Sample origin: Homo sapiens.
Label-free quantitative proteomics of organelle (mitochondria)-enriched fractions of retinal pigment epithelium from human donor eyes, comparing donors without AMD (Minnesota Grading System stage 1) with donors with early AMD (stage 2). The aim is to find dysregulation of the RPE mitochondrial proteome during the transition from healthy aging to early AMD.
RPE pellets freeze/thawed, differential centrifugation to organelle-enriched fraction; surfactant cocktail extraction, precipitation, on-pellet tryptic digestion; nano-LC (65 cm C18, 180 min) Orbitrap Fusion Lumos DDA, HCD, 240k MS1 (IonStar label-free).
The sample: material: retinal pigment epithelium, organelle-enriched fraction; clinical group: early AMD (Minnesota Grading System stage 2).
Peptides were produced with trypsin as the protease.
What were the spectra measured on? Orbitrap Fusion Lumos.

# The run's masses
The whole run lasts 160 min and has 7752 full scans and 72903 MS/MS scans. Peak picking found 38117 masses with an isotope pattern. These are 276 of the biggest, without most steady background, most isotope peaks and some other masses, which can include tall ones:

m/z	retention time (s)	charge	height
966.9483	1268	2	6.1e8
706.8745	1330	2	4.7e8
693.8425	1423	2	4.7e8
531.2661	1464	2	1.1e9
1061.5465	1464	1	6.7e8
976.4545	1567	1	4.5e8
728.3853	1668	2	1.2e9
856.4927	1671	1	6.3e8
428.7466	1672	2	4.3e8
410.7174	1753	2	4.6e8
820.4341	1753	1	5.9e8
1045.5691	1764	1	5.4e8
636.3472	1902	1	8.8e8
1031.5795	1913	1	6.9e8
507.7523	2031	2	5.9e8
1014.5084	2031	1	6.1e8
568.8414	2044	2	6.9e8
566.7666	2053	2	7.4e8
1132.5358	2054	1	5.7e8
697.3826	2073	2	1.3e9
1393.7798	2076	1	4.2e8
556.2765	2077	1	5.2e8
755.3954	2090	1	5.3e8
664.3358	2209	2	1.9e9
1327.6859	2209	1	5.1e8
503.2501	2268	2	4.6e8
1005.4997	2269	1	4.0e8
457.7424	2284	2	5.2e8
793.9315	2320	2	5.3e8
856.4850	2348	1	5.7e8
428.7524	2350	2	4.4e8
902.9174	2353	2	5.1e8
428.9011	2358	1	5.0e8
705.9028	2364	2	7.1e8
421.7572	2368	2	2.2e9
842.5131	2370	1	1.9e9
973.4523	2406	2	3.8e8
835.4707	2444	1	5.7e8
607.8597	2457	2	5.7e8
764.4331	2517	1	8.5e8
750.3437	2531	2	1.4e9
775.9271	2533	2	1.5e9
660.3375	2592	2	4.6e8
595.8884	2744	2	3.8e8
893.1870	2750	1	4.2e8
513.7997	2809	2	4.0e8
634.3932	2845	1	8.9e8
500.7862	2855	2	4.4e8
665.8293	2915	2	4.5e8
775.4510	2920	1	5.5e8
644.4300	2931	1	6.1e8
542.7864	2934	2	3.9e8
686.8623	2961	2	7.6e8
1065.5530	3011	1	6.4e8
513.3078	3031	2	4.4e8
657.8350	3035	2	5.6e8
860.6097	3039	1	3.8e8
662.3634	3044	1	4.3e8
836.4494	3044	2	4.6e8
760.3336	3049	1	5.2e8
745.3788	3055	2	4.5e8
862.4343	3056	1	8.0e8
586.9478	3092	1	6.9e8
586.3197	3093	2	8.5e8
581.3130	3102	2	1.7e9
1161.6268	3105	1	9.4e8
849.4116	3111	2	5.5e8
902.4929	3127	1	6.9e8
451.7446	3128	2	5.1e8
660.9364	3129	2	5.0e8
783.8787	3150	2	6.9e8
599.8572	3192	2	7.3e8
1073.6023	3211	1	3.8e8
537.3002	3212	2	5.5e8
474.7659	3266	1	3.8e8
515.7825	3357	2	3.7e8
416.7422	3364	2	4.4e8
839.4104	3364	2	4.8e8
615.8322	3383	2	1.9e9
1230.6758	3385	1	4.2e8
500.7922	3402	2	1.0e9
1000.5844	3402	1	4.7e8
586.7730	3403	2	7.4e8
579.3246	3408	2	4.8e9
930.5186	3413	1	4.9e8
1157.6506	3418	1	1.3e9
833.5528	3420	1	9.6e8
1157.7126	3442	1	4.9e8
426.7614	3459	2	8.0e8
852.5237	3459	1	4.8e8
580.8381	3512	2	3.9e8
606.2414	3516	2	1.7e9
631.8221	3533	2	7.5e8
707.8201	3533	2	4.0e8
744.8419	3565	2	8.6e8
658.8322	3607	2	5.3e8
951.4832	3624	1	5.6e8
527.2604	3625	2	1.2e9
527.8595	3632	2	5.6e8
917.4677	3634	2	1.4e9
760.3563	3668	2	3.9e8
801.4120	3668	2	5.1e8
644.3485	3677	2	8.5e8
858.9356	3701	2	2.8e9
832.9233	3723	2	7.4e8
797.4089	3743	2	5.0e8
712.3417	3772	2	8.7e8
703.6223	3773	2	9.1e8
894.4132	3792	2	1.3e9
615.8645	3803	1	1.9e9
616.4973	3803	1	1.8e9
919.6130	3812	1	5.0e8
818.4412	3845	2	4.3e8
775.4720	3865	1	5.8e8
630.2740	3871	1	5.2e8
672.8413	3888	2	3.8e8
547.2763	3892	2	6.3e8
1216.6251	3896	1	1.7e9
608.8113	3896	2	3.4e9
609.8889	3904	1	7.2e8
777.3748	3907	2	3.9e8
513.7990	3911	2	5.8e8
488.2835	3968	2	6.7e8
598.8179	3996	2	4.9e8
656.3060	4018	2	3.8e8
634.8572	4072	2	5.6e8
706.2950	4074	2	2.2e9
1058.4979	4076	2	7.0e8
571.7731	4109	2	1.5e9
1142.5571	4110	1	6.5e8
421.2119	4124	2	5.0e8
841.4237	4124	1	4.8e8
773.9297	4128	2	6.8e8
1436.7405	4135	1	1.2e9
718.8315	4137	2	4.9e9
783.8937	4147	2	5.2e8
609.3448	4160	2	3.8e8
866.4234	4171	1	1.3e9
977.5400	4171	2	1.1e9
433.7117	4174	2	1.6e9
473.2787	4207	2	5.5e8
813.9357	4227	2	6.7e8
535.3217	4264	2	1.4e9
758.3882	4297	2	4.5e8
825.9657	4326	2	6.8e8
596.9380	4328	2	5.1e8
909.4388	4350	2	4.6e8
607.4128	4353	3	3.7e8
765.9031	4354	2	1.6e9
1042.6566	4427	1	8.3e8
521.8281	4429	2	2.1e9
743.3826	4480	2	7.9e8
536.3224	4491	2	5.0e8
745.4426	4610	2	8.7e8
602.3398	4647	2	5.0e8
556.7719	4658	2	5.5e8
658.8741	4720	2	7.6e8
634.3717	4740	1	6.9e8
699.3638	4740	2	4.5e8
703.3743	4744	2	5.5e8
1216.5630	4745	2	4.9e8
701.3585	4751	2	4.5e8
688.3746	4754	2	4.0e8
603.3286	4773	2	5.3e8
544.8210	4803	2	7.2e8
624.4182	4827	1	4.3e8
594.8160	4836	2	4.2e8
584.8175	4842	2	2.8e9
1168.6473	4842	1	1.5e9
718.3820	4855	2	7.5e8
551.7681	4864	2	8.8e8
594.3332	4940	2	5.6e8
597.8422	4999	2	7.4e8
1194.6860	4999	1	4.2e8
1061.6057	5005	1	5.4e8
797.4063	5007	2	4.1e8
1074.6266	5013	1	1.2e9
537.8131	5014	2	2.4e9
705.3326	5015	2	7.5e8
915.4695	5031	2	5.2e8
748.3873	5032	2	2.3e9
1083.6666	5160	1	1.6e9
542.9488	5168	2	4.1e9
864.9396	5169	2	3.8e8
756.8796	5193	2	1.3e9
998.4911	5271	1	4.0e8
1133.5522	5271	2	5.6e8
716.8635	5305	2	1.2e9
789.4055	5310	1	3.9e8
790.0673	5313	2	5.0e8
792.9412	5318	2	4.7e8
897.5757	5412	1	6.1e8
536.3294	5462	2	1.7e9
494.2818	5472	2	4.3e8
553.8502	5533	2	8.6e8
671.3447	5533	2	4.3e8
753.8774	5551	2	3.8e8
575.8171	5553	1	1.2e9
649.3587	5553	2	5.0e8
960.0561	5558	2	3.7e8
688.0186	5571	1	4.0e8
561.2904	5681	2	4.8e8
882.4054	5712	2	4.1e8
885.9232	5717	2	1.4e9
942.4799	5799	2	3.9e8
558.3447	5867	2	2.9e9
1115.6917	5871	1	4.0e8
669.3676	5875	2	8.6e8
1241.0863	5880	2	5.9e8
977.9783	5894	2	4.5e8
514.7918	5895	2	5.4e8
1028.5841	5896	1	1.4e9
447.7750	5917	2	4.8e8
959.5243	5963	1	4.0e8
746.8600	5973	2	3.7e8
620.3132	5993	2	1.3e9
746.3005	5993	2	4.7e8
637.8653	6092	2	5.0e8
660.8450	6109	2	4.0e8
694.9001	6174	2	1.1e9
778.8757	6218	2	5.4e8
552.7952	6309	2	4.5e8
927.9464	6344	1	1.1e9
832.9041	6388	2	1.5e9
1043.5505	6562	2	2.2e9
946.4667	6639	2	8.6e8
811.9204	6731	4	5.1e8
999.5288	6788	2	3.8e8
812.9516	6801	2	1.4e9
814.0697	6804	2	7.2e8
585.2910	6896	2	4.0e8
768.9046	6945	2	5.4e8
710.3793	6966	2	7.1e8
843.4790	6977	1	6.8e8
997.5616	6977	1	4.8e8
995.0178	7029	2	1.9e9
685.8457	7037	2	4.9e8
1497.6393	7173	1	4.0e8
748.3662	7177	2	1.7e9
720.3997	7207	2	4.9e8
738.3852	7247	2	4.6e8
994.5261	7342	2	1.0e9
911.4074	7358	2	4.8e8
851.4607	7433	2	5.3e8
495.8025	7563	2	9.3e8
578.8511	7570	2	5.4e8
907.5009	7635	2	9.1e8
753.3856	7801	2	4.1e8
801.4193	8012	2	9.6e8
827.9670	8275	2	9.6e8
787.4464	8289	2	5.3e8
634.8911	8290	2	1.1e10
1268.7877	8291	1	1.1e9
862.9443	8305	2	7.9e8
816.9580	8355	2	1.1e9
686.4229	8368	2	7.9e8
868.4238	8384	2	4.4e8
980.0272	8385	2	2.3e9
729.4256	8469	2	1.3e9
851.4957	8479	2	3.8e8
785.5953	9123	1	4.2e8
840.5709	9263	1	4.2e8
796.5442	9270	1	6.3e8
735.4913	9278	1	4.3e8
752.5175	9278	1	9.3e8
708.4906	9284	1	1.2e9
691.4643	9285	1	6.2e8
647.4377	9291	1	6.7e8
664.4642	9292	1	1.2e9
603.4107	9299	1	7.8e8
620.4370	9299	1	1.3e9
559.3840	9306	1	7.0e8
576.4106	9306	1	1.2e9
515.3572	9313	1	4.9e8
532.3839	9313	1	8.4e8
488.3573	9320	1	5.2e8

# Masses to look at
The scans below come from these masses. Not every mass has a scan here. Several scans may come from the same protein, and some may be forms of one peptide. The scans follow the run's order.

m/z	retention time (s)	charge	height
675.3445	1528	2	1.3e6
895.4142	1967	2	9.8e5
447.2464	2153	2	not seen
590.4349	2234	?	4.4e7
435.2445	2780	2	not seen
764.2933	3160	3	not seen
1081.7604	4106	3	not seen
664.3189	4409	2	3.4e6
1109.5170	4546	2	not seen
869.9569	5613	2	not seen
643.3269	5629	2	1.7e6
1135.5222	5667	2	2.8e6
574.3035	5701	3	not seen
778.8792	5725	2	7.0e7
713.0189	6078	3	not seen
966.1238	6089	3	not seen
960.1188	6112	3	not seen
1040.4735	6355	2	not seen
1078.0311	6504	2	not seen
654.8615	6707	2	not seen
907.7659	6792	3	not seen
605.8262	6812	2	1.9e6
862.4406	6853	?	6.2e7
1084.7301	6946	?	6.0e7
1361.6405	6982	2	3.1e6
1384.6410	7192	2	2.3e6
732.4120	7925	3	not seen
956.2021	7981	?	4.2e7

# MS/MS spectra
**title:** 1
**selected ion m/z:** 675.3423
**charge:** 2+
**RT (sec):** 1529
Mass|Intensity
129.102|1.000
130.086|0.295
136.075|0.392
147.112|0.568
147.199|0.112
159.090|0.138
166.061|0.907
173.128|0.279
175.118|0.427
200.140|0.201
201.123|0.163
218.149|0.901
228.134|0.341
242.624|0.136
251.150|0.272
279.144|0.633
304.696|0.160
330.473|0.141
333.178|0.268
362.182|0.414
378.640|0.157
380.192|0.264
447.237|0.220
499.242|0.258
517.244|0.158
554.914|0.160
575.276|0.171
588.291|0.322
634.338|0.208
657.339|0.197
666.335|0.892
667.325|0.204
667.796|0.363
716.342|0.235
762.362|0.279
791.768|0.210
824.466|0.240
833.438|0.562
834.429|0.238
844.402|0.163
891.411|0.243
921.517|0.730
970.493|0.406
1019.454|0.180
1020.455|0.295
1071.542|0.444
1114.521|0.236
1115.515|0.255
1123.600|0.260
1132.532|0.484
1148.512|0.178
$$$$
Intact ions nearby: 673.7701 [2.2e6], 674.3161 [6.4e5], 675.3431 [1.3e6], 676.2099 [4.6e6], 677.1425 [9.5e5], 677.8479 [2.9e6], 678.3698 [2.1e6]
Fragment matches: y1-H2O = 129.102; y1-NH3 = 130.086; y1 = 147.112; b1 = 166.061; y2-H2O = 200.140; y2-NH3 = 201.123; y2 = 218.149; a2 = 251.150; b2 = 279.144; y3 = 333.178; b3-H2O = 362.182; b3 = 380.192; b4-H2O = 499.242; b5 = 588.291; y6 = 634.338; prec-H2O^2 = 666.335; b6 = 716.342; y8 = 833.438; y9 = 970.493; y10 = 1071.542; b10-H2O = 1114.521; b10-NH3 = 1115.515; b10 = 1132.532
Shortlist:
1) (fo)-HLTHAQSTLDAK, probability 90%
Protein: 3-beta-hydroxysteroid-Delta(8),Delta(7)-isomerase (EBP, Q15125)

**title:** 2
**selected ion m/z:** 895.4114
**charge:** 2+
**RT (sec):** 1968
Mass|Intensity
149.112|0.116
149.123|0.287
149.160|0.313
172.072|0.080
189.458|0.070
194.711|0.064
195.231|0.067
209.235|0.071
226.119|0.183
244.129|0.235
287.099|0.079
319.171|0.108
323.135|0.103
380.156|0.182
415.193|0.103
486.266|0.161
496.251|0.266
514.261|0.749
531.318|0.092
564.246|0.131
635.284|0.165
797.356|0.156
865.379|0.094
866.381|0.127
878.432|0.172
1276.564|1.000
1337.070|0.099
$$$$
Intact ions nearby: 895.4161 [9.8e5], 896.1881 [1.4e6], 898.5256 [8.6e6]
Fragment matches: b2 = 172.072; PGA internal = 226.119; DK internal = 244.129; b3 = 287.099; b4 = 415.193; a5 = 486.266; b5-H2O = 496.251; b5 = 514.261; y4 = 564.246; y5 = 635.284; y7 = 865.379; y11 = 1276.564
Shortlist:
1) GNDKVPGAWTEAC(cam)EQK, probability 90%
Protein: Cytosolic 10-formyltetrahydrofolate dehydrogenase (ALDH1L1, O75891)

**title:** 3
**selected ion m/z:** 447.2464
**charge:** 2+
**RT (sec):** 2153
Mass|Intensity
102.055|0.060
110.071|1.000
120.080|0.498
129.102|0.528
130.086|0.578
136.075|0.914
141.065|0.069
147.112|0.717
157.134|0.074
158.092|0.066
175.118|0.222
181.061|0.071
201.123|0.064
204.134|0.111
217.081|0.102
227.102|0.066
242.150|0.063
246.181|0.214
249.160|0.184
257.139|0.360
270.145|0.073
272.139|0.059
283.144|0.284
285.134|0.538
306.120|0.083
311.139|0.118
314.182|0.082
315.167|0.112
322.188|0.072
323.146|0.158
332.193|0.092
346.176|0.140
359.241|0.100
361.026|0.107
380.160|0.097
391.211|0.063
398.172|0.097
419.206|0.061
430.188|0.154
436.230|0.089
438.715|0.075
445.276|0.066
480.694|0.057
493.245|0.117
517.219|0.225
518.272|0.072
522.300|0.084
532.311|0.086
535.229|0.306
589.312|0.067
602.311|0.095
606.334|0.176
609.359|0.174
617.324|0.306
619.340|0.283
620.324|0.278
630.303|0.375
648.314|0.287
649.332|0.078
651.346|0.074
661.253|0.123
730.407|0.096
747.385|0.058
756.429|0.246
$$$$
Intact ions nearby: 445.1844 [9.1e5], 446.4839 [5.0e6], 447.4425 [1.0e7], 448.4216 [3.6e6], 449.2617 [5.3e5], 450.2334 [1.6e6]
Fragment matches: imm H = 110.071; imm F = 120.080; y1-H2O = 129.102; y1-NH3 = 130.086; imm Y = 136.075; y1 = 147.112; SL internal = 201.123; y2 = 246.181; a2 = 257.139; FY-CO internal = 283.144; b2 = 285.134; FY internal = 311.139; FYS-H2O internal = 380.160; FYS internal = 398.172; b3-H2O = 430.188; b4-H2O = 517.219; b4 = 535.229; y5 = 609.359; b5-H2O = 630.303; b5 = 648.314; b6 = 747.385; y6 = 756.429
Shortlist:
1) HFYSLVK, probability 98%
Protein: 2-oxoadipate dehydrogenase complex component E1 (DHTKD1, Q96HY7)

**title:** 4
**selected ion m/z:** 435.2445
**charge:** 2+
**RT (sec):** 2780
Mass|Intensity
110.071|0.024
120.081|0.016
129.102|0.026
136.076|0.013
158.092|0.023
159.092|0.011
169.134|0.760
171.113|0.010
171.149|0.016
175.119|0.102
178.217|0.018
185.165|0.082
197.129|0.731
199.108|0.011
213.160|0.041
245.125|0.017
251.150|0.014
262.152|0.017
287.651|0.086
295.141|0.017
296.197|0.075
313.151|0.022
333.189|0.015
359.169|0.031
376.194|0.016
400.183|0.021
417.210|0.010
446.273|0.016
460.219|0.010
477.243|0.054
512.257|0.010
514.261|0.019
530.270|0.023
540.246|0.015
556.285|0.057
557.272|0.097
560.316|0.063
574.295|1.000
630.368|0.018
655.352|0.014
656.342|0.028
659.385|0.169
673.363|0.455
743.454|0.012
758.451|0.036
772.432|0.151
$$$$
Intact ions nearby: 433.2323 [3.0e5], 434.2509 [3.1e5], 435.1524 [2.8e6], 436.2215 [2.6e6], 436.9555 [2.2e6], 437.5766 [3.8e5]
Fragment matches: y1-NH3 = 158.092; a2 = 169.134; PT-CO internal = 171.113; y1 = 175.119; b2 = 197.129; PT internal = 199.108; y2-NH3 = 245.125; y2 = 262.152; y5^2 = 287.651; PTN-H2O internal = 295.141; b3 = 296.197; PTN internal = 313.151; y3-NH3 = 359.169; y3 = 376.194; PTNS internal = 400.183; y4-NH3 = 460.219; y4 = 477.243; y5-H2O = 556.285; y5-NH3 = 557.272; y5 = 574.295; y6-H2O = 655.352; y6-NH3 = 656.342; y6 = 673.363; y7 = 772.432
Shortlist:
1) PVVPTNSR, probability 99%
Protein: Sterol 26-hydroxylase, mitochondrial (CYP27A1, Q02318)

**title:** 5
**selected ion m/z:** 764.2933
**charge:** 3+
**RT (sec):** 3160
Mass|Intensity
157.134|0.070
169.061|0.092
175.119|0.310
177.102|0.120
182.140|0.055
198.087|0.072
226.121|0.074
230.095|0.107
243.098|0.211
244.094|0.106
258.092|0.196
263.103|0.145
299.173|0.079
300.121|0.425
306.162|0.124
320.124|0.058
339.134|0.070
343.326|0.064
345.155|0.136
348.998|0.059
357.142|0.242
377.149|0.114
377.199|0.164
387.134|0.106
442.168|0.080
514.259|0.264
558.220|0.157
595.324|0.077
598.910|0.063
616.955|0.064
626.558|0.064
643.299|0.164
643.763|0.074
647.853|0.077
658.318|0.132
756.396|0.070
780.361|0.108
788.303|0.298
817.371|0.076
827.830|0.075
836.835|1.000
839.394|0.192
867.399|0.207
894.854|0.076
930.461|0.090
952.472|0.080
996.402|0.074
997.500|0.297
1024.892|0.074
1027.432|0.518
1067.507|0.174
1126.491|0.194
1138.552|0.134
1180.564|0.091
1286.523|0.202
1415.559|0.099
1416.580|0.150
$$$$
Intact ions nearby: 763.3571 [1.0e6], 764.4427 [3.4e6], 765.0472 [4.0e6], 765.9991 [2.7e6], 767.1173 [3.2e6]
Fragment matches: y1 = 175.119; PC(cam)-CO internal = 230.095; b2 = 243.098; EGG internal = 244.094; PC(cam) internal = 258.092; FD internal = 263.103; b3 = 300.121; y2 = 306.162; GFD internal = 320.124; b4-H2O = 339.134; b4 = 357.142; GGFD internal = 377.149; y3 = 377.199; PC(cam)E internal = 387.134; y4 = 514.259; y5 = 643.299; y10^2 = 643.763; y6 = 780.361; y12^2 = 788.303; y13-H2O^2 = 827.830; y13^2 = 836.835; y7 = 867.399; y16^2 = 996.402; y17^2 = 1024.892; y8 = 1027.432; y9 = 1126.491; y10 = 1286.523; y11 = 1415.559
Shortlist:
1) (ac)-AEGGFDPC(cam)EC(cam)VC(cam)SHEHAMR, probability 99%
Protein: Small integral membrane protein 14 (SMIM14, Q96QK8)

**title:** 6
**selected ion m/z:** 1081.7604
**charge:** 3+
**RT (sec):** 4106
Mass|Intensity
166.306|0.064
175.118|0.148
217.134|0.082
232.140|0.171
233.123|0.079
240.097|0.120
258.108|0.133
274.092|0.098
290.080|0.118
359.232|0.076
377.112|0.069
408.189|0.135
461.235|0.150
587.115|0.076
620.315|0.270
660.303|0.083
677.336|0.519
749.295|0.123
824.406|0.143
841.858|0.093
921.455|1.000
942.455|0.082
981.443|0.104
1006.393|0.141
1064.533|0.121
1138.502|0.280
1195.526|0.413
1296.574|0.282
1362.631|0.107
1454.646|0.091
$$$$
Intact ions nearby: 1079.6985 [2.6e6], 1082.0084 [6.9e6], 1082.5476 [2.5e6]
Fragment matches: y1 = 175.118; y2 = 232.140; b2-H2O = 240.097; b2 = 258.108; C(cam)E internal = 290.080; b4-H2O = 408.189; y8^2 = 461.235; y5 = 620.315; y6-NH3 = 660.303; y6 = 677.336; y7 = 824.406; y8 = 921.455; b9 = 1006.393; y10 = 1138.502; y11 = 1195.526; y12 = 1296.574; y14 = 1454.646
Shortlist:
1) EQPAGAC(cam)EYSYC(cam)EDESATGGC(cam)PFGPYQGR, probability 90%
Protein: Patatin-like phospholipase domain-containing protein 6 (PNPLA6, Q8IY17)

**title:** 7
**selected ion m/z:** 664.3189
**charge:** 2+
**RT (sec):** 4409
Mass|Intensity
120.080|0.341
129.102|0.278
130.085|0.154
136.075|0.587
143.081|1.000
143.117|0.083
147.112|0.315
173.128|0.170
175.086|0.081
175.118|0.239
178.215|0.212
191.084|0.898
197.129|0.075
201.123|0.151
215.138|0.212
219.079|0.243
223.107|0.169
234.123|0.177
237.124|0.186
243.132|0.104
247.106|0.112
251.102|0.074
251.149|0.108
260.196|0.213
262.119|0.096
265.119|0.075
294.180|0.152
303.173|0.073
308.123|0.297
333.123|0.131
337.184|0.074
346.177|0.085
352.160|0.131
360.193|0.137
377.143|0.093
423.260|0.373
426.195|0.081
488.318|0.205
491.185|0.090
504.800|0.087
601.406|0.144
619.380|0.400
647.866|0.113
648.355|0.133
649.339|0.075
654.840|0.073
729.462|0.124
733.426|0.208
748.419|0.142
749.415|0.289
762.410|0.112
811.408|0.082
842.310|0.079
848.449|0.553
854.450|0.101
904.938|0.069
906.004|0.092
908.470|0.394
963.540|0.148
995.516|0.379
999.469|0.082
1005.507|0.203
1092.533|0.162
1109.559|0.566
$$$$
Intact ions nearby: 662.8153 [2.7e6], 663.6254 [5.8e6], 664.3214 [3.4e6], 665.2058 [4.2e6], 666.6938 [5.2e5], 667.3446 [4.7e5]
Fragment matches: imm F = 120.080; y1-H2O = 129.102; y1-NH3 = 130.085; imm Y = 136.075; y1 = 147.112; a2 = 191.084; PV internal = 197.129; b2 = 219.079; NF-CO internal = 234.123; y2 = 260.196; NF internal = 262.119; b3 = 333.123; PVY internal = 360.193; NFD internal = 377.143; y3 = 423.260; DNPV internal = 426.195; NFDN internal = 491.185; y5 = 619.380; y6 = 733.426; y7 = 848.449; y8 = 995.516; y9-NH3 = 1092.533; y9 = 1109.559
Shortlist:
1) SMNFDNPVYLK, probability 99%
Protein: Very low-density lipoprotein receptor (VLDLR, P98155)

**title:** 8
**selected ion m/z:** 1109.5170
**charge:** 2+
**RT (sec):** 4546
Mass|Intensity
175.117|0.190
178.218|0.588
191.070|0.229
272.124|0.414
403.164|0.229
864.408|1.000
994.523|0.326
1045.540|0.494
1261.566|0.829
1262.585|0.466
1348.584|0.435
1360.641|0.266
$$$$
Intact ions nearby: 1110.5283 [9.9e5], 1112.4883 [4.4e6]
Fragment matches: b3 = 272.124; b4 = 403.164; y8 = 864.408; y12 = 1261.566; y13 = 1348.584
Shortlist:
1) AEAMLGPSLSPGQDPEGGVDYK, probability 60%
Protein: Macrophage colony-stimulating factor 1 receptor (CSF1R, P07333), if the peptide is right

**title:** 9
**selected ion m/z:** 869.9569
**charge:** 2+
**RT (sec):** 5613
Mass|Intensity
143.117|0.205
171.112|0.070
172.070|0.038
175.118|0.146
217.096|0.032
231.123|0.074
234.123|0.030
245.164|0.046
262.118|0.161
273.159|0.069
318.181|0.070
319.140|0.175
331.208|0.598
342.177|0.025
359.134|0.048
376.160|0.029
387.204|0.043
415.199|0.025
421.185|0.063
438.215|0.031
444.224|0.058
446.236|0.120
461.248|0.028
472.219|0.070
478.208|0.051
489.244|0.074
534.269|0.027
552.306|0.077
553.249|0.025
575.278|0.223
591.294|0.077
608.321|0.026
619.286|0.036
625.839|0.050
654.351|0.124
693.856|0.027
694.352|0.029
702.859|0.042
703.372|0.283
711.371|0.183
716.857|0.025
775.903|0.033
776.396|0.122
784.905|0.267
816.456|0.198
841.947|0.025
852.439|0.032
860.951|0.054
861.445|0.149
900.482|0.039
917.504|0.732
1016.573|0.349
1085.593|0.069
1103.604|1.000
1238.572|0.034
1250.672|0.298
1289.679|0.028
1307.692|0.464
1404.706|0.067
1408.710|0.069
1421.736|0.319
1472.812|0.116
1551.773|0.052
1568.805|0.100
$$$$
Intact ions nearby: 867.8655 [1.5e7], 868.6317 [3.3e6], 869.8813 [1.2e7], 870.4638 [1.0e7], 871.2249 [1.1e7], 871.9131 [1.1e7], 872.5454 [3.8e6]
Fragment matches: a2 = 143.117; b2 = 171.112; NG internal = 172.070; y1 = 175.118; FN-CO internal = 234.123; FN internal = 262.118; b3 = 318.181; FNG internal = 319.140; y3 = 331.208; b4-NH3 = 415.199; y4 = 446.236; a5 = 461.248; b5-NH3 = 472.219; b5 = 489.244; y10^2 = 552.306; y5 = 575.278; b6-NH3 = 619.286; y11^2 = 625.839; y12^2 = 654.351; y13-NH3^2 = 702.859; y6 = 703.372; y13^2 = 711.371; y14-H2O^2 = 775.903; y14-NH3^2 = 776.396; y14^2 = 784.905; y7 = 816.456; prec-H2O^2 = 860.951; prec-NH3^2 = 861.445; y8-NH3 = 900.482; y8 = 917.504; y9 = 1016.573; y10-H2O = 1085.593; y10 = 1103.604; y11 = 1250.672; y12-H2O = 1289.679; y12 = 1307.692; y13-NH3 = 1404.706; b13 = 1408.710; y13 = 1421.736; y14-NH3 = 1551.773; y14 = 1568.805
Shortlist:
1) GIFNGFSVTLKEDGVR, probability 99%
Protein: Solute carrier family 25 member 3 (SLC25A3, Q00325)

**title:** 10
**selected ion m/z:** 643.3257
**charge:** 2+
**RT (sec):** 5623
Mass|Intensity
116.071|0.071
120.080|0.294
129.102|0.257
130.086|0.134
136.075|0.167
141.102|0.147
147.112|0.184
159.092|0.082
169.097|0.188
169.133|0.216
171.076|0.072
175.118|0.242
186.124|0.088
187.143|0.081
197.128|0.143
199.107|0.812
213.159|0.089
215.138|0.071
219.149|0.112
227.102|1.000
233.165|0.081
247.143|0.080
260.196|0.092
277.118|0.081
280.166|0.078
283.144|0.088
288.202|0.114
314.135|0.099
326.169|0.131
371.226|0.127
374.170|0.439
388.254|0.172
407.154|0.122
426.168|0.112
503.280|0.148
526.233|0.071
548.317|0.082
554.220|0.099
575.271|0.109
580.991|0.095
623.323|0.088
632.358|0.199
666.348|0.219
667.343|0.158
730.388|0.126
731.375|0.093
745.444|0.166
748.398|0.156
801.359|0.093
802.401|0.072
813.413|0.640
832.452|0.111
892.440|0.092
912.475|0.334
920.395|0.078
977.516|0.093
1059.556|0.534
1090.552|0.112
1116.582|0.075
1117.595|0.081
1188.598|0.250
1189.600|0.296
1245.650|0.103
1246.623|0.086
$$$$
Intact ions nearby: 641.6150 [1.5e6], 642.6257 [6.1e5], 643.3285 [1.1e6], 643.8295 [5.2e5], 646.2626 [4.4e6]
Fragment matches: imm F = 120.080; y1-H2O = 129.102; y1-NH3 = 130.086; imm Y = 136.075; y1 = 147.112; a2 = 199.107; FV-CO internal = 219.149; b2 = 227.102; FV internal = 247.143; y2 = 260.196; EF internal = 277.118; y3-NH3 = 371.226; b3 = 374.170; y3 = 388.254; YDQ internal = 407.154; FYD internal = 426.168; y4 = 503.280; FYDQ internal = 554.220; y5 = 666.348; y6 = 813.413; y7 = 912.475; y8 = 1059.556; y9 = 1188.598; y9 M+1 = 1189.600
Shortlist:
1) PEFVFYDQLK, probability 99%
Protein: BOS complex subunit NCLN (NCLN, Q969V3)

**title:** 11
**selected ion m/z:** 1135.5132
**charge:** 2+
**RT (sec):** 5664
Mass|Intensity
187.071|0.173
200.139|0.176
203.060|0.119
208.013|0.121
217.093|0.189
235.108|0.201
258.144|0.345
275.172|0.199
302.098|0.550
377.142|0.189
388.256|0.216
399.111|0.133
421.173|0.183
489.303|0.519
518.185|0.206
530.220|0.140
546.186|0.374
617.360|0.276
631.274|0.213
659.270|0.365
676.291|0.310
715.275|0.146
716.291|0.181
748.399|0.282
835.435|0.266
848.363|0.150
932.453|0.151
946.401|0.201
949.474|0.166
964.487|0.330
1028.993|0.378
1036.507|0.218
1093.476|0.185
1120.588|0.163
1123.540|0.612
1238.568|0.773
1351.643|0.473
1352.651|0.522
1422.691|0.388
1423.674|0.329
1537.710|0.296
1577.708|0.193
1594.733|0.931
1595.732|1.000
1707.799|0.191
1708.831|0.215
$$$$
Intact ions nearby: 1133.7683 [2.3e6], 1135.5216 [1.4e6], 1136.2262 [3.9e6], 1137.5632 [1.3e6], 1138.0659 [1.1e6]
Fragment matches: b2 = 187.071; y2-NH3 = 258.144; y2 = 275.172; b3 = 302.098; DFN internal = 377.142; y3 = 388.256; y4 = 489.303; b5-NH3 = 546.186; y5 = 617.360; b6-NH3 = 659.270; b6 = 676.291; b7-NH3 = 716.291; y6 = 748.399; y7 = 835.435; y8-NH3 = 932.453; y8 = 949.474; y9 = 1036.507; y10 = 1123.540; y11 = 1238.568; y12 = 1351.643; y12 M+1 = 1352.651; y13 = 1422.691; y14 = 1537.710; y15-NH3 = 1577.708; y15 = 1594.733; y15 M+1 = 1595.732
Shortlist:
1) GEDFNLGDALDSSNSMQTIQK, probability 99%
Protein: Keratin, type I cytoskeletal 18 (KRT18, P05783) (or a close relative)

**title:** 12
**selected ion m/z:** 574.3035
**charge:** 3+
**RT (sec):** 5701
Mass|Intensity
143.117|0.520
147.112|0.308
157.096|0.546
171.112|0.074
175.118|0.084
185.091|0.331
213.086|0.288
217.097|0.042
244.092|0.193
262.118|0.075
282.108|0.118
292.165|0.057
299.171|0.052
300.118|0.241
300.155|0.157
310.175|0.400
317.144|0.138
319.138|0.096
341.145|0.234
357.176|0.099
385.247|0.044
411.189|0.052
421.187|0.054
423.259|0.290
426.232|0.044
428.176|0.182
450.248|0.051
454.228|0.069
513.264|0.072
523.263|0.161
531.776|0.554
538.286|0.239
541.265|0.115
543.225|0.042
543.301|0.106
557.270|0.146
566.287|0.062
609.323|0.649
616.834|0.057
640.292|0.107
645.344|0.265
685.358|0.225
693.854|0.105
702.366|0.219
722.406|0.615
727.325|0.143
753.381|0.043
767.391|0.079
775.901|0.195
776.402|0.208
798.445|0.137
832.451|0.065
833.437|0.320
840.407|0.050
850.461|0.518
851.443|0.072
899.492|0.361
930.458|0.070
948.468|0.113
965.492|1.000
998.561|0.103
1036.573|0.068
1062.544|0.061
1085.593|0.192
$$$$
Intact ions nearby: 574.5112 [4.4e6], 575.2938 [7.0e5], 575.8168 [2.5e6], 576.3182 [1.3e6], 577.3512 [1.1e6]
Relative to scan 9, the neutral mass is about 18.01 Da lighter. The peaks in common include scan 9's b2 and y1. Shifted by that mass: that scan's y5 to 557.270, y6 to 685.358, y7 to 798.445, y8 to 899.492, y9 to 998.561.
Fragment matches: a2 = 143.117; b2 = 171.112; y1 = 175.118; FNG internal = 319.138; y8^2 = 450.248; y10^2 = 543.301; y5 = 557.270; y11^2 = 616.834; y12^2 = 645.344; y6 = 685.358; y13-NH3^2 = 693.854; y13^2 = 702.366; y14-NH3^2 = 767.391; y14^2 = 775.901; y14^2 M+1 = 776.402; y7 = 798.445; y8 = 899.492; y9 = 998.561; y10 = 1085.593
Shortlist:
1) GIFNGFSVTLKED(-h2o)GVR, probability 80%
2) GIFNGFSVTLKE(-h2o)DGVR, probability 10%
Same sequence; the site is what is uncertain.
Protein: Solute carrier family 25 member 3 (SLC25A3, Q00325)

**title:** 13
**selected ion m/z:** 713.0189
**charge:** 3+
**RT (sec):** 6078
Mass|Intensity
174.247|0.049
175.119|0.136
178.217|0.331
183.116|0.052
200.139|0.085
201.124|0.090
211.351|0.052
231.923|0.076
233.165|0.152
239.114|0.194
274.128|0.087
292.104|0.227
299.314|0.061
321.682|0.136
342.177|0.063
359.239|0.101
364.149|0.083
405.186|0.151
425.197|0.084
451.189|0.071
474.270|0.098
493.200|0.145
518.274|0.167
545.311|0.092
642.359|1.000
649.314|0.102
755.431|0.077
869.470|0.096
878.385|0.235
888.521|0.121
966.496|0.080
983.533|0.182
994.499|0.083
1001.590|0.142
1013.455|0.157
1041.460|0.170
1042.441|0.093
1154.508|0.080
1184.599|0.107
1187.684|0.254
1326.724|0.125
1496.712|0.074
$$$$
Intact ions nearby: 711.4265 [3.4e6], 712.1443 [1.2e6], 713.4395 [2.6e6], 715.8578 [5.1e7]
Fragment matches: y1 = 175.119; b3 = 292.104; y6^2 = 321.682; INN internal = 342.177; y3 = 359.239; b4 = 405.186; y4 = 474.270; b5 = 518.274; y5 = 545.311; y6 = 642.359; b6 = 649.314; y7 = 755.431; y8 = 869.470; b9 = 878.385; y9-NH3 = 966.496; y9 = 983.533; a10 = 1013.455; b10 = 1041.460; b11 = 1154.508
Shortlist:
1) D(-h2o)GHLLMDGGYINNLPADIAR, probability 85%
Protein: Patatin-like phospholipase domain-containing protein 6 (PNPLA6, Q8IY17)

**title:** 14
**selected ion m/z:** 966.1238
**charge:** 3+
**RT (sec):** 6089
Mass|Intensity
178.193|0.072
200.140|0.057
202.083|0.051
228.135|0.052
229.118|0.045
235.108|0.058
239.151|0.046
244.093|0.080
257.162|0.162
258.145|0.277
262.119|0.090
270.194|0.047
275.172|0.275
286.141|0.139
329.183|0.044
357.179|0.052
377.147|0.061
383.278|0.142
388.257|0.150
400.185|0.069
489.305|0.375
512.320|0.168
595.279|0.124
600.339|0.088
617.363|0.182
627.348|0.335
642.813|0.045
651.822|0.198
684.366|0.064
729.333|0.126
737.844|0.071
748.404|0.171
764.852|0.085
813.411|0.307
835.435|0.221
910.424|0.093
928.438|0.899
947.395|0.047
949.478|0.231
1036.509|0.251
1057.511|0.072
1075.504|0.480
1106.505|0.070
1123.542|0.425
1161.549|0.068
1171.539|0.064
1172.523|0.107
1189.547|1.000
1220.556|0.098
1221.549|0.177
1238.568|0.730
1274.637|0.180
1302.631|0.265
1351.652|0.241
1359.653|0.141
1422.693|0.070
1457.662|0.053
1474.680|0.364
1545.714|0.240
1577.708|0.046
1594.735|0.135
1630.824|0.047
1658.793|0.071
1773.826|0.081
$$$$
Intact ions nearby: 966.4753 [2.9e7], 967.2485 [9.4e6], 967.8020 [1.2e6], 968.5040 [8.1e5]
Compared with scan 11, the neutral mass is about 626.34 Da heavier. Shared peaks include that scan's y7, y8, y9, y10, y11, y12, y13 and y15. Moved by the same mass: that scan's b2 to 813.411 (b7 here), b3 to 928.438 (b8 here), b6 to 1302.631 (b11 here).
Fragment matches: NL-CO internal = 200.140; SN internal = 202.083; NL internal = 228.135; LD internal = 229.118; GDA internal = 244.093; y2-H2O = 257.162; y2-NH3 = 258.145; FN internal = 262.119; b2 = 270.194; y2 = 275.172; LGD internal = 286.141; LGDA internal = 357.179; DFN internal = 377.147; b3 = 383.278; y3 = 388.257; NLGD internal = 400.185; y4 = 489.305; b4 = 512.320; b10^2 = 595.279; y5-NH3 = 600.339; y5 = 617.363; b5 = 627.348; b11-H2O^2 = 642.813; b11^2 = 651.822; b6 = 684.366; b13-NH3^2 = 729.333; b13^2 = 737.844; y6 = 748.404; b14-NH3^2 = 764.852; b7 = 813.411; y7 = 835.435; b8-H2O = 910.424; b8 = 928.438; y8 = 949.478; y9 = 1036.509; b9 = 1075.504; y10-NH3 = 1106.505; y10 = 1123.542; a10 = 1161.549; b10-H2O = 1171.539; b10-NH3 = 1172.523; b10 = 1189.547; y11-H2O = 1220.556; y11-NH3 = 1221.549; y11 = 1238.568; a11 = 1274.637; b11 = 1302.631; y12 = 1351.652; b12 = 1359.653; y13 = 1422.693; b13-NH3 = 1457.662; b13 = 1474.680; b14 = 1545.714; y15-NH3 = 1577.708; y15 = 1594.735; b15 = 1658.793; b16 = 1773.826
Shortlist:
1) RLLEDGEDFNLGDALDSSNSMQTIQK, probability 99%
Protein: Keratin, type I cytoskeletal 18 (KRT18, P05783) (or a close relative)

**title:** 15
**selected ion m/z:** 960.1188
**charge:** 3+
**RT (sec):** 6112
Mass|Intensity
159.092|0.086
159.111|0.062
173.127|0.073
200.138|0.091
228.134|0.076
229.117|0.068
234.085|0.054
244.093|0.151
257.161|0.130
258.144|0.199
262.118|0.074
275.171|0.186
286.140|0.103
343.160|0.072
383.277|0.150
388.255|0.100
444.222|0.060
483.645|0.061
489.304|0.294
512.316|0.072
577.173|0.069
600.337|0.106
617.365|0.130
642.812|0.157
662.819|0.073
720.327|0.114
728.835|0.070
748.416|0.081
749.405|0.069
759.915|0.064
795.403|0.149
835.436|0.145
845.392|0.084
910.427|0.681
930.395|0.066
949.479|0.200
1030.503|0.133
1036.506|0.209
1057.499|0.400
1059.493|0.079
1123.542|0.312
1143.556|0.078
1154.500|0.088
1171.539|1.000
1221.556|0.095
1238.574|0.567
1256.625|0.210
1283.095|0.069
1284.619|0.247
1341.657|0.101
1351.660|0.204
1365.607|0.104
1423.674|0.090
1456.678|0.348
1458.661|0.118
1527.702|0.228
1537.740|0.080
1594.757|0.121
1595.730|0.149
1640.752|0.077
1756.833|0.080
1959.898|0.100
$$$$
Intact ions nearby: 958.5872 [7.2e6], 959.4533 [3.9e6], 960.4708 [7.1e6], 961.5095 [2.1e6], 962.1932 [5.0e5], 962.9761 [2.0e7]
Against scan 14, this peptide measures about 18.01 Da lighter. Recurring here: scan 14's y6, y7, y8, y9, y10, y11, y12 and y15. Moved by the same mass: scan 14's b7 to 795.403, b8 to 910.427, b9 to 1057.499, b10 to 1171.539, b11 to 1284.619.
Fragment matches: NL-CO internal = 200.138; NL internal = 228.134; LD internal = 229.117; GDA internal = 244.093; y2-H2O = 257.161; y2-NH3 = 258.144; FN internal = 262.118; y2 = 275.171; LGD internal = 286.140; b3 = 383.277; y3 = 388.255; y4 = 489.304; b4 = 512.316; y5-NH3 = 600.337; y5 = 617.365; b11^2 = 642.812; b12-NH3^2 = 662.819; b13-NH3^2 = 720.327; b13^2 = 728.835; y6 = 748.416; b7 = 795.403; y7 = 835.436; b8 = 910.427; y8 = 949.479; y9 = 1036.506; b9 = 1057.499; y10 = 1123.542; b10-NH3 = 1154.500; b10 = 1171.539; y11-NH3 = 1221.556; y11 = 1238.574; a11 = 1256.625; b11 = 1284.619; b12 = 1341.657; y12 = 1351.660; b13 = 1456.678; b14 = 1527.702; y14 = 1537.740; y15 = 1594.757
Shortlist:
1) RLLED(-h2o)GEDFNLGDALDSSNSMQTIQK, probability 75%
2) RLLEDGE(-h2o)DFNLGDALDSSNSMQTIQK, probability 10%
Same sequence; the site is what is uncertain.
Protein: Keratin, type I cytoskeletal 18 (KRT18, P05783) (or a close relative)

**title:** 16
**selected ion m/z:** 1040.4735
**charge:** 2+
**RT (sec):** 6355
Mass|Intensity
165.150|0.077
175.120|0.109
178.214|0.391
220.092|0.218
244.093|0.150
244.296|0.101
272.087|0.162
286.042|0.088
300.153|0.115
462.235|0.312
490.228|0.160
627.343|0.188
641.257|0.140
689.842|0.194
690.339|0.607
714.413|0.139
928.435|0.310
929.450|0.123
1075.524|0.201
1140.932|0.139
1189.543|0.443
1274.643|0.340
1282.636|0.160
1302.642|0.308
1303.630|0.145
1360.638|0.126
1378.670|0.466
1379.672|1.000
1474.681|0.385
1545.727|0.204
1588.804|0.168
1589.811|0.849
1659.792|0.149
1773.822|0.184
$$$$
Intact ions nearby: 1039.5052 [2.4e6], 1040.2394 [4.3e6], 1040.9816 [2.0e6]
Compared with scan 14, the neutral mass is about 816.42 Da lighter. The peaks in common include that scan's b5, b8, b10, b11, b13, b14 and b16. Shifted by that mass: that scan's y9 to 220.092 (y2 here).
Fragment matches: y2 = 220.092; GDA internal = 244.093; DAL internal = 300.153; DFNL internal = 490.228; b5 = 627.343; b8 = 928.435; b10 = 1189.543; a11 = 1274.643; b11 = 1302.642; b13 = 1474.681; b14 = 1545.727; b16 = 1773.822
Shortlist:
1) RLLEDGEDFNLGDALDSSN, probability 99%
Protein: Keratin, type I cytoskeletal 18 (KRT18, P05783) (or a close relative)

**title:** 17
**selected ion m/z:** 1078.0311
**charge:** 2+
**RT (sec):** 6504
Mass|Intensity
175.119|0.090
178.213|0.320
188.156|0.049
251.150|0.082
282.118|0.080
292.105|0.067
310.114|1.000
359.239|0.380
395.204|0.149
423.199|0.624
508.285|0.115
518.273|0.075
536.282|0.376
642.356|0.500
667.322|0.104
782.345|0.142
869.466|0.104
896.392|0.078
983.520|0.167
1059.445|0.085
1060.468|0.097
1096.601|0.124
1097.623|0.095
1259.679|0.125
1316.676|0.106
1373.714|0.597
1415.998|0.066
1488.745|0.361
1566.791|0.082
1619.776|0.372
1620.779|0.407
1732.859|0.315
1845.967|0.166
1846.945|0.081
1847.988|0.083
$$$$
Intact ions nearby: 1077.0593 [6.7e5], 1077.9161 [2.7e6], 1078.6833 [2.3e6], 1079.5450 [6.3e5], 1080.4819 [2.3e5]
Compared with scan 13, this peptide measures about 18.01 Da heavier. The peaks in common include scan 13's y1, y3, y6 and y9. Shifted by that mass: that scan's b3 to 310.114, b4 to 423.199, b5 to 536.282, b6 to 667.322, b9 to 896.392.
Fragment matches: y1 = 175.119; HL internal = 251.150; a3 = 282.118; b3-H2O = 292.105; b3 = 310.114; y3 = 359.239; a4 = 395.204; b4 = 423.199; a5 = 508.285; b5-H2O = 518.273; b5 = 536.282; y6 = 642.356; b6 = 667.322; b7 = 782.345; b9 = 896.392; y9 = 983.520; b10 = 1059.445; y10 = 1096.601; y11 = 1259.679; y12 = 1316.676; y13 = 1373.714; y14 = 1488.745; y15 = 1619.776; y15 M+1 = 1620.779; y16 = 1732.859; y17 = 1845.967
Shortlist:
1) DGHLLMDGGYINNLPADIAR, probability 99%
Protein: Patatin-like phospholipase domain-containing protein 6 (PNPLA6, Q8IY17)

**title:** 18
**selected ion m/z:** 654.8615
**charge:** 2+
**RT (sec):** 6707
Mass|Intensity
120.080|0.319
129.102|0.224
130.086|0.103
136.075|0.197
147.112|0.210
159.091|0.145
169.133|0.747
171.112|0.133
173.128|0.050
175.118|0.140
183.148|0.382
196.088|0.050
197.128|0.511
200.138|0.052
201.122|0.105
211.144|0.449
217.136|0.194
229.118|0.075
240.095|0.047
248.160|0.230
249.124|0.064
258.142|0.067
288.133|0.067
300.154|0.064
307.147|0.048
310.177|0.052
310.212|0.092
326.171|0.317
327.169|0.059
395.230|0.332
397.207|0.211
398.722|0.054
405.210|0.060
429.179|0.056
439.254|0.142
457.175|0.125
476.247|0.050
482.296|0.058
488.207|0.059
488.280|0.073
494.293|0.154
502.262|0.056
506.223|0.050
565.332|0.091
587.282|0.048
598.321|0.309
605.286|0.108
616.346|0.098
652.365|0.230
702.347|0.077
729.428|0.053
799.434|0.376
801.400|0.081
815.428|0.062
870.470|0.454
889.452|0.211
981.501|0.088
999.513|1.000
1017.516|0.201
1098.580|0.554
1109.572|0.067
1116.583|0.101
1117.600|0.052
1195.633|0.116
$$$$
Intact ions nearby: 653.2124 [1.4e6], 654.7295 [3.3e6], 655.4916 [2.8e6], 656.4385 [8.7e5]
Fragment matches: imm F = 120.080; y1-H2O = 129.102; y1-NH3 = 130.086; y1 = 147.112; PV-CO internal = 169.133; AV internal = 171.112; a2 = 183.148; PV internal = 197.128; VE-CO internal = 201.122; b2 = 211.144; VE internal = 229.118; y2 = 248.160; FT internal = 249.124; SAV internal = 258.142; VEA internal = 300.154; b3 = 310.212; PVE internal = 326.171; y3 = 395.230; PVEA internal = 397.207; FSAV internal = 405.210; b4 = 439.254; y4 = 494.293; y5 = 565.332; y11^2 = 598.321; y6 = 652.365; y7 = 799.434; b8 = 815.428; y8 = 870.470; y9-H2O = 981.501; y9 = 999.513; y10 = 1098.580; y11 = 1195.633
Shortlist:
1) LPVEAFSAVFTK, probability 99%
Protein: Patatin-like phospholipase domain-containing protein 6 (PNPLA6, Q8IY17)
Probable second peptide in the scan: MLSAVSQQVQC(cam)IQEALR (3+, m/z 654.33): y1 = 175.118; y4 = 488.280; y6 = 729.428; y7 = 889.452; y8 = 1017.516; y9 = 1116.583

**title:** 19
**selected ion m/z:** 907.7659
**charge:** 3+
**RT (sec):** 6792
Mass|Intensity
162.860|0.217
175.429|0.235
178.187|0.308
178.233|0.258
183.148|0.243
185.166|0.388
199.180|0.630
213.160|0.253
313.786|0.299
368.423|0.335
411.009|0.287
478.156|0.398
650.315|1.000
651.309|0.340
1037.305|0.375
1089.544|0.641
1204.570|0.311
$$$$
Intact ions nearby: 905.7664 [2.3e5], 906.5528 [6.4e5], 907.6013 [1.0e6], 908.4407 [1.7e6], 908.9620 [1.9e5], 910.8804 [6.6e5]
Fragment matches: a2 = 199.180; y5 = 650.315; y9 = 1089.544; y10 = 1204.570
Shortlist:
1) IIESYEGNSYTFIDPTQLPYNEK, probability 60%
Protein: Macrophage colony-stimulating factor 1 receptor (CSF1R, P07333), if the peptide is right

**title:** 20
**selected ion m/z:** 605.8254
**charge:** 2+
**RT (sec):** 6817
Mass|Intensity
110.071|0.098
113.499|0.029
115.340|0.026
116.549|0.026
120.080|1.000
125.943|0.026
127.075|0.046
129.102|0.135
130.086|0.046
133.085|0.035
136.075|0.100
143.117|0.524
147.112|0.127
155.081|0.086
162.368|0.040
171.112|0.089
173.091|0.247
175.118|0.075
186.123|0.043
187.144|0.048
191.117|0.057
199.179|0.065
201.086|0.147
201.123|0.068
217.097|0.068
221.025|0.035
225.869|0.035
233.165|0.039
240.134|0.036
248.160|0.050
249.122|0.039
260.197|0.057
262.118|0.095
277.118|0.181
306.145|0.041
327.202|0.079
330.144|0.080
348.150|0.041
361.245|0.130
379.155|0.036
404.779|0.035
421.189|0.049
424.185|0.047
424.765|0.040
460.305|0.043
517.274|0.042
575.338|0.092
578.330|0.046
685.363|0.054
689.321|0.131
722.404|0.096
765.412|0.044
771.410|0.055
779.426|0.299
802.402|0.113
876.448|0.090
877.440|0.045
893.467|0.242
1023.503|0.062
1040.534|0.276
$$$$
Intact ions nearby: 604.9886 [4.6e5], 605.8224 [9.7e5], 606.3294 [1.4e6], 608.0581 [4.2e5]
Compared with scan 9, this peptide measures about 528.26 Da lighter. Shared peaks include that scan's b2. Shifted by that mass: scan 9's y10 to 575.338 (y5 here), y11 to 722.404 (y6 here), y12 to 779.426 (y7 here), y13 to 893.467 (y8 here), y14 to 1040.534 (y9 here).
Fragment matches: imm F = 120.080; y1-H2O = 129.102; y1-NH3 = 130.086; a2 = 143.117; y1 = 147.112; b2 = 171.112; VT internal = 201.123; y2 = 260.197; FN internal = 262.118; y3 = 361.245; y5 = 575.338; y6 = 722.404; y7 = 779.426; y8-NH3 = 876.448; y8 = 893.467; y9-NH3 = 1023.503; y9 = 1040.534
Shortlist:
1) GIFNGFS(fo)VTLK, probability 90%
Protein: Solute carrier family 25 member 3 (SLC25A3, Q00325)

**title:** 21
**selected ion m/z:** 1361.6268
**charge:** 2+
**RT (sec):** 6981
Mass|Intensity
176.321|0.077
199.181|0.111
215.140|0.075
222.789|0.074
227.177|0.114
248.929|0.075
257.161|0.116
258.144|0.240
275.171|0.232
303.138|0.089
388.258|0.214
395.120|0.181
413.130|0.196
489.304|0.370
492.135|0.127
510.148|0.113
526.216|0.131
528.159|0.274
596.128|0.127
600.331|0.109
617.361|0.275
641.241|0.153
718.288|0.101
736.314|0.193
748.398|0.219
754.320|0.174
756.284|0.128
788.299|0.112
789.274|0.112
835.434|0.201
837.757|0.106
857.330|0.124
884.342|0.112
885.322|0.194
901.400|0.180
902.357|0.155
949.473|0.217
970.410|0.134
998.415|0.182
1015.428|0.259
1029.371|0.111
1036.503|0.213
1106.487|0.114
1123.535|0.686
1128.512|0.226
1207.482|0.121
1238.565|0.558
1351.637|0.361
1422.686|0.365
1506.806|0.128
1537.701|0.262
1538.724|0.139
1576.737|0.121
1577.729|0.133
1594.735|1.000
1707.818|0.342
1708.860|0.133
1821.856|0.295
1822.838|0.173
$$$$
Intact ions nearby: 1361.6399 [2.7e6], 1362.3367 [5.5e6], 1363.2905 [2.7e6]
Fragment matches: a2 = 199.181; TI internal = 215.140; b2 = 227.177; y2-H2O = 257.161; y2-NH3 = 258.144; y2 = 275.171; y3 = 388.258; y4 = 489.304; y5-NH3 = 600.331; y5 = 617.361; b7-H2O = 736.314; y6 = 748.398; b7 = 754.320; y7 = 835.434; b8 = 901.400; y8 = 949.473; b9-NH3 = 998.415; b9 = 1015.428; y9 = 1036.503; y10 = 1123.535; b10 = 1128.512; y11 = 1238.565; y12 = 1351.637; y13 = 1422.686; y14 = 1537.701; y15-H2O = 1576.737; y15-NH3 = 1577.729; y15 = 1594.735; y16 = 1707.818; y17 = 1821.856
Shortlist:
1) LLEDGED(-h2o)FNLGDALDSSNSMQTIQK, probability 40%
2) LLED(-h2o)GEDFNLGDALDSSNSMQTIQK, probability 40%
3) LLEDGE(-h2o)DFNLGDALDSSNSMQTIQK, probability 5%
4) LLE(-h2o)DGEDFNLGDALDSSNSMQTIQK, probability 5%
Same sequence; the site is what is uncertain.
Protein: Keratin, type I cytoskeletal 18 (KRT18, P05783) (or a close relative)

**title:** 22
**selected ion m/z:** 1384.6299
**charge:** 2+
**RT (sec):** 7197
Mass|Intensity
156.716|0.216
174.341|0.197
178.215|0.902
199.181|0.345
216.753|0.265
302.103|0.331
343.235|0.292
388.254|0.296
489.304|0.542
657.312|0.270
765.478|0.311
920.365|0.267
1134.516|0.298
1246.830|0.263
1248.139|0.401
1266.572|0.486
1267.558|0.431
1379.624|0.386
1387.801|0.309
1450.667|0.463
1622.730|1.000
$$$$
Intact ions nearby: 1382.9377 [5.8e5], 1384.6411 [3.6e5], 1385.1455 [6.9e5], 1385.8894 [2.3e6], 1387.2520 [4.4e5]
Fragment matches: a2 = 199.181; y3 = 388.254; y4 = 489.304; b6 = 657.312; y10-NH3 = 1134.516; y11 = 1266.572; y12 = 1379.624; y13 = 1450.667; y15 = 1622.730
Shortlist:
1) LLEDGEDFNLGDALDSSNS(fo)MQTIQK, probability 10%
2) LLEDGEDFNLGDALDS(fo)SNSMQTIQK, probability 10%
3) LLEDGEDFNLGDALDSS(fo)NSMQTIQK, probability 10%
Same sequence; the site is what is uncertain.
Protein: Keratin, type I cytoskeletal 18 (KRT18, P05783) (or a close relative), if the peptide is right

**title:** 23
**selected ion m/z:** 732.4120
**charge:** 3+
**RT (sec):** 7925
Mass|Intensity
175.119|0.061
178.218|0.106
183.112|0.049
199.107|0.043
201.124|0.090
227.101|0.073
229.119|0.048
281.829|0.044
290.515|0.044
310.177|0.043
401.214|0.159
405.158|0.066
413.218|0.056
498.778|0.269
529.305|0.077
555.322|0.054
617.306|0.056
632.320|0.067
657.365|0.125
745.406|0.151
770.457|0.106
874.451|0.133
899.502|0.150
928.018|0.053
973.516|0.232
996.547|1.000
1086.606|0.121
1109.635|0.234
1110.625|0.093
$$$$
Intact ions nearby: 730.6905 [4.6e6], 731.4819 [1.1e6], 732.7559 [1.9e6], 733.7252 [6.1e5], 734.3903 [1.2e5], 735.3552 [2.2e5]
Fragment matches: y1 = 175.119; PE-CO internal = 199.107; a2 = 201.124; PE internal = 227.101; b2 = 229.119; y3 = 401.214; PFC(cam) internal = 405.158; y8^2 = 498.778; y4 = 529.305; y9^2 = 555.322; y5 = 657.365; y6 = 770.457; b7 = 874.451; y7 = 899.502; b8 = 973.516; y8 = 996.547; b9 = 1086.606; y9 = 1109.635
Shortlist:
1) EVIKPFC(cam)VILPEIQKPER, probability 99%
Protein: Protein transport protein Sec61 subunit alpha isoform 1 (SEC61A1, P61619)

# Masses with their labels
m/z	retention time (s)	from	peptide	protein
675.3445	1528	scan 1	(fo)-HLTHAQSTLDAK	EBP
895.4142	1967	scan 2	GNDKVPGAWTEAC(cam)EQK	ALDH1L1
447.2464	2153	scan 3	HFYSLVK	DHTKD1
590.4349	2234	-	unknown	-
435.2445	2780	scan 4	PVVPTNSR	CYP27A1
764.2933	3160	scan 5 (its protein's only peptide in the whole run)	(ac)-AEGGFDPC(cam)EC(cam)VC(cam)SHEHAMR	SMIM14 (rests on one peptide)
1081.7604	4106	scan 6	EQPAGAC(cam)EYSYC(cam)EDESATGGC(cam)PFGPYQGR	PNPLA6
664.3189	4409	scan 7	SMNFDNPVYLK	VLDLR
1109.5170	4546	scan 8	AEAMLGPSLSPGQDPEGGVDYK (uncertain)	CSF1R, if the peptide is right
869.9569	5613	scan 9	GIFNGFSVTLKEDGVR	SLC25A3
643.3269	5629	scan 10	PEFVFYDQLK	NCLN
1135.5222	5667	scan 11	GEDFNLGDALDSSNSMQTIQK	KRT18 (or a close relative)
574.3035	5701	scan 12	GIFNGFSVTLKED(-h2o)GVR (site uncertain)	SLC25A3
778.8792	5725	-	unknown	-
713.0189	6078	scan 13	D(-h2o)GHLLMDGGYINNLPADIAR	PNPLA6
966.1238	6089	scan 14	RLLEDGEDFNLGDALDSSNSMQTIQK	KRT18 (or a close relative)
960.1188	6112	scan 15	RLLED(-h2o)GEDFNLGDALDSSNSMQTIQK (site uncertain)	KRT18 (or a close relative)
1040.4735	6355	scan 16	RLLEDGEDFNLGDALDSSN	KRT18 (or a close relative)
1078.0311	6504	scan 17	DGHLLMDGGYINNLPADIAR	PNPLA6
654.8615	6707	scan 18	LPVEAFSAVFTK	PNPLA6
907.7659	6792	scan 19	IIESYEGNSYTFIDPTQLPYNEK (uncertain)	CSF1R, if the peptide is right
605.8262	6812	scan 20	GIFNGFS(fo)VTLK	SLC25A3
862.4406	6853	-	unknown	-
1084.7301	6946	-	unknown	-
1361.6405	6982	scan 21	LLEDGED(-h2o)FNLGDALDSSNSMQTIQK (site uncertain)	KRT18 (or a close relative)
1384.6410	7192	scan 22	LLEDGEDFNLGDALDSSNS(fo)MQTIQK (only a guess)	KRT18 (or a close relative), if the peptide is right
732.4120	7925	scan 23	EVIKPFC(cam)VILPEIQKPER	SEC61A1
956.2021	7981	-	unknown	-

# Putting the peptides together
- Scans 6, 13, 17 and 18: 3 peptides of Patatin-like phospholipase domain-containing protein 6 (PNPLA6, Q8IY17). These scans cover residues 296-307, 471-499 and 1128-1147 of its 1375 residues.
- Scans 9, 12 and 20: 2 peptides of Solute carrier family 25 member 3 (SLC25A3, Q00325). These scans cover residues 102-117 of its 362 residues.
- Scans 11, 14, 15, 16 and 21: 4 peptides of Keratin, type I cytoskeletal 18 (KRT18, P05783). These scans cover residues 382-407 of its 430 residues. Scan 22 may belong here too.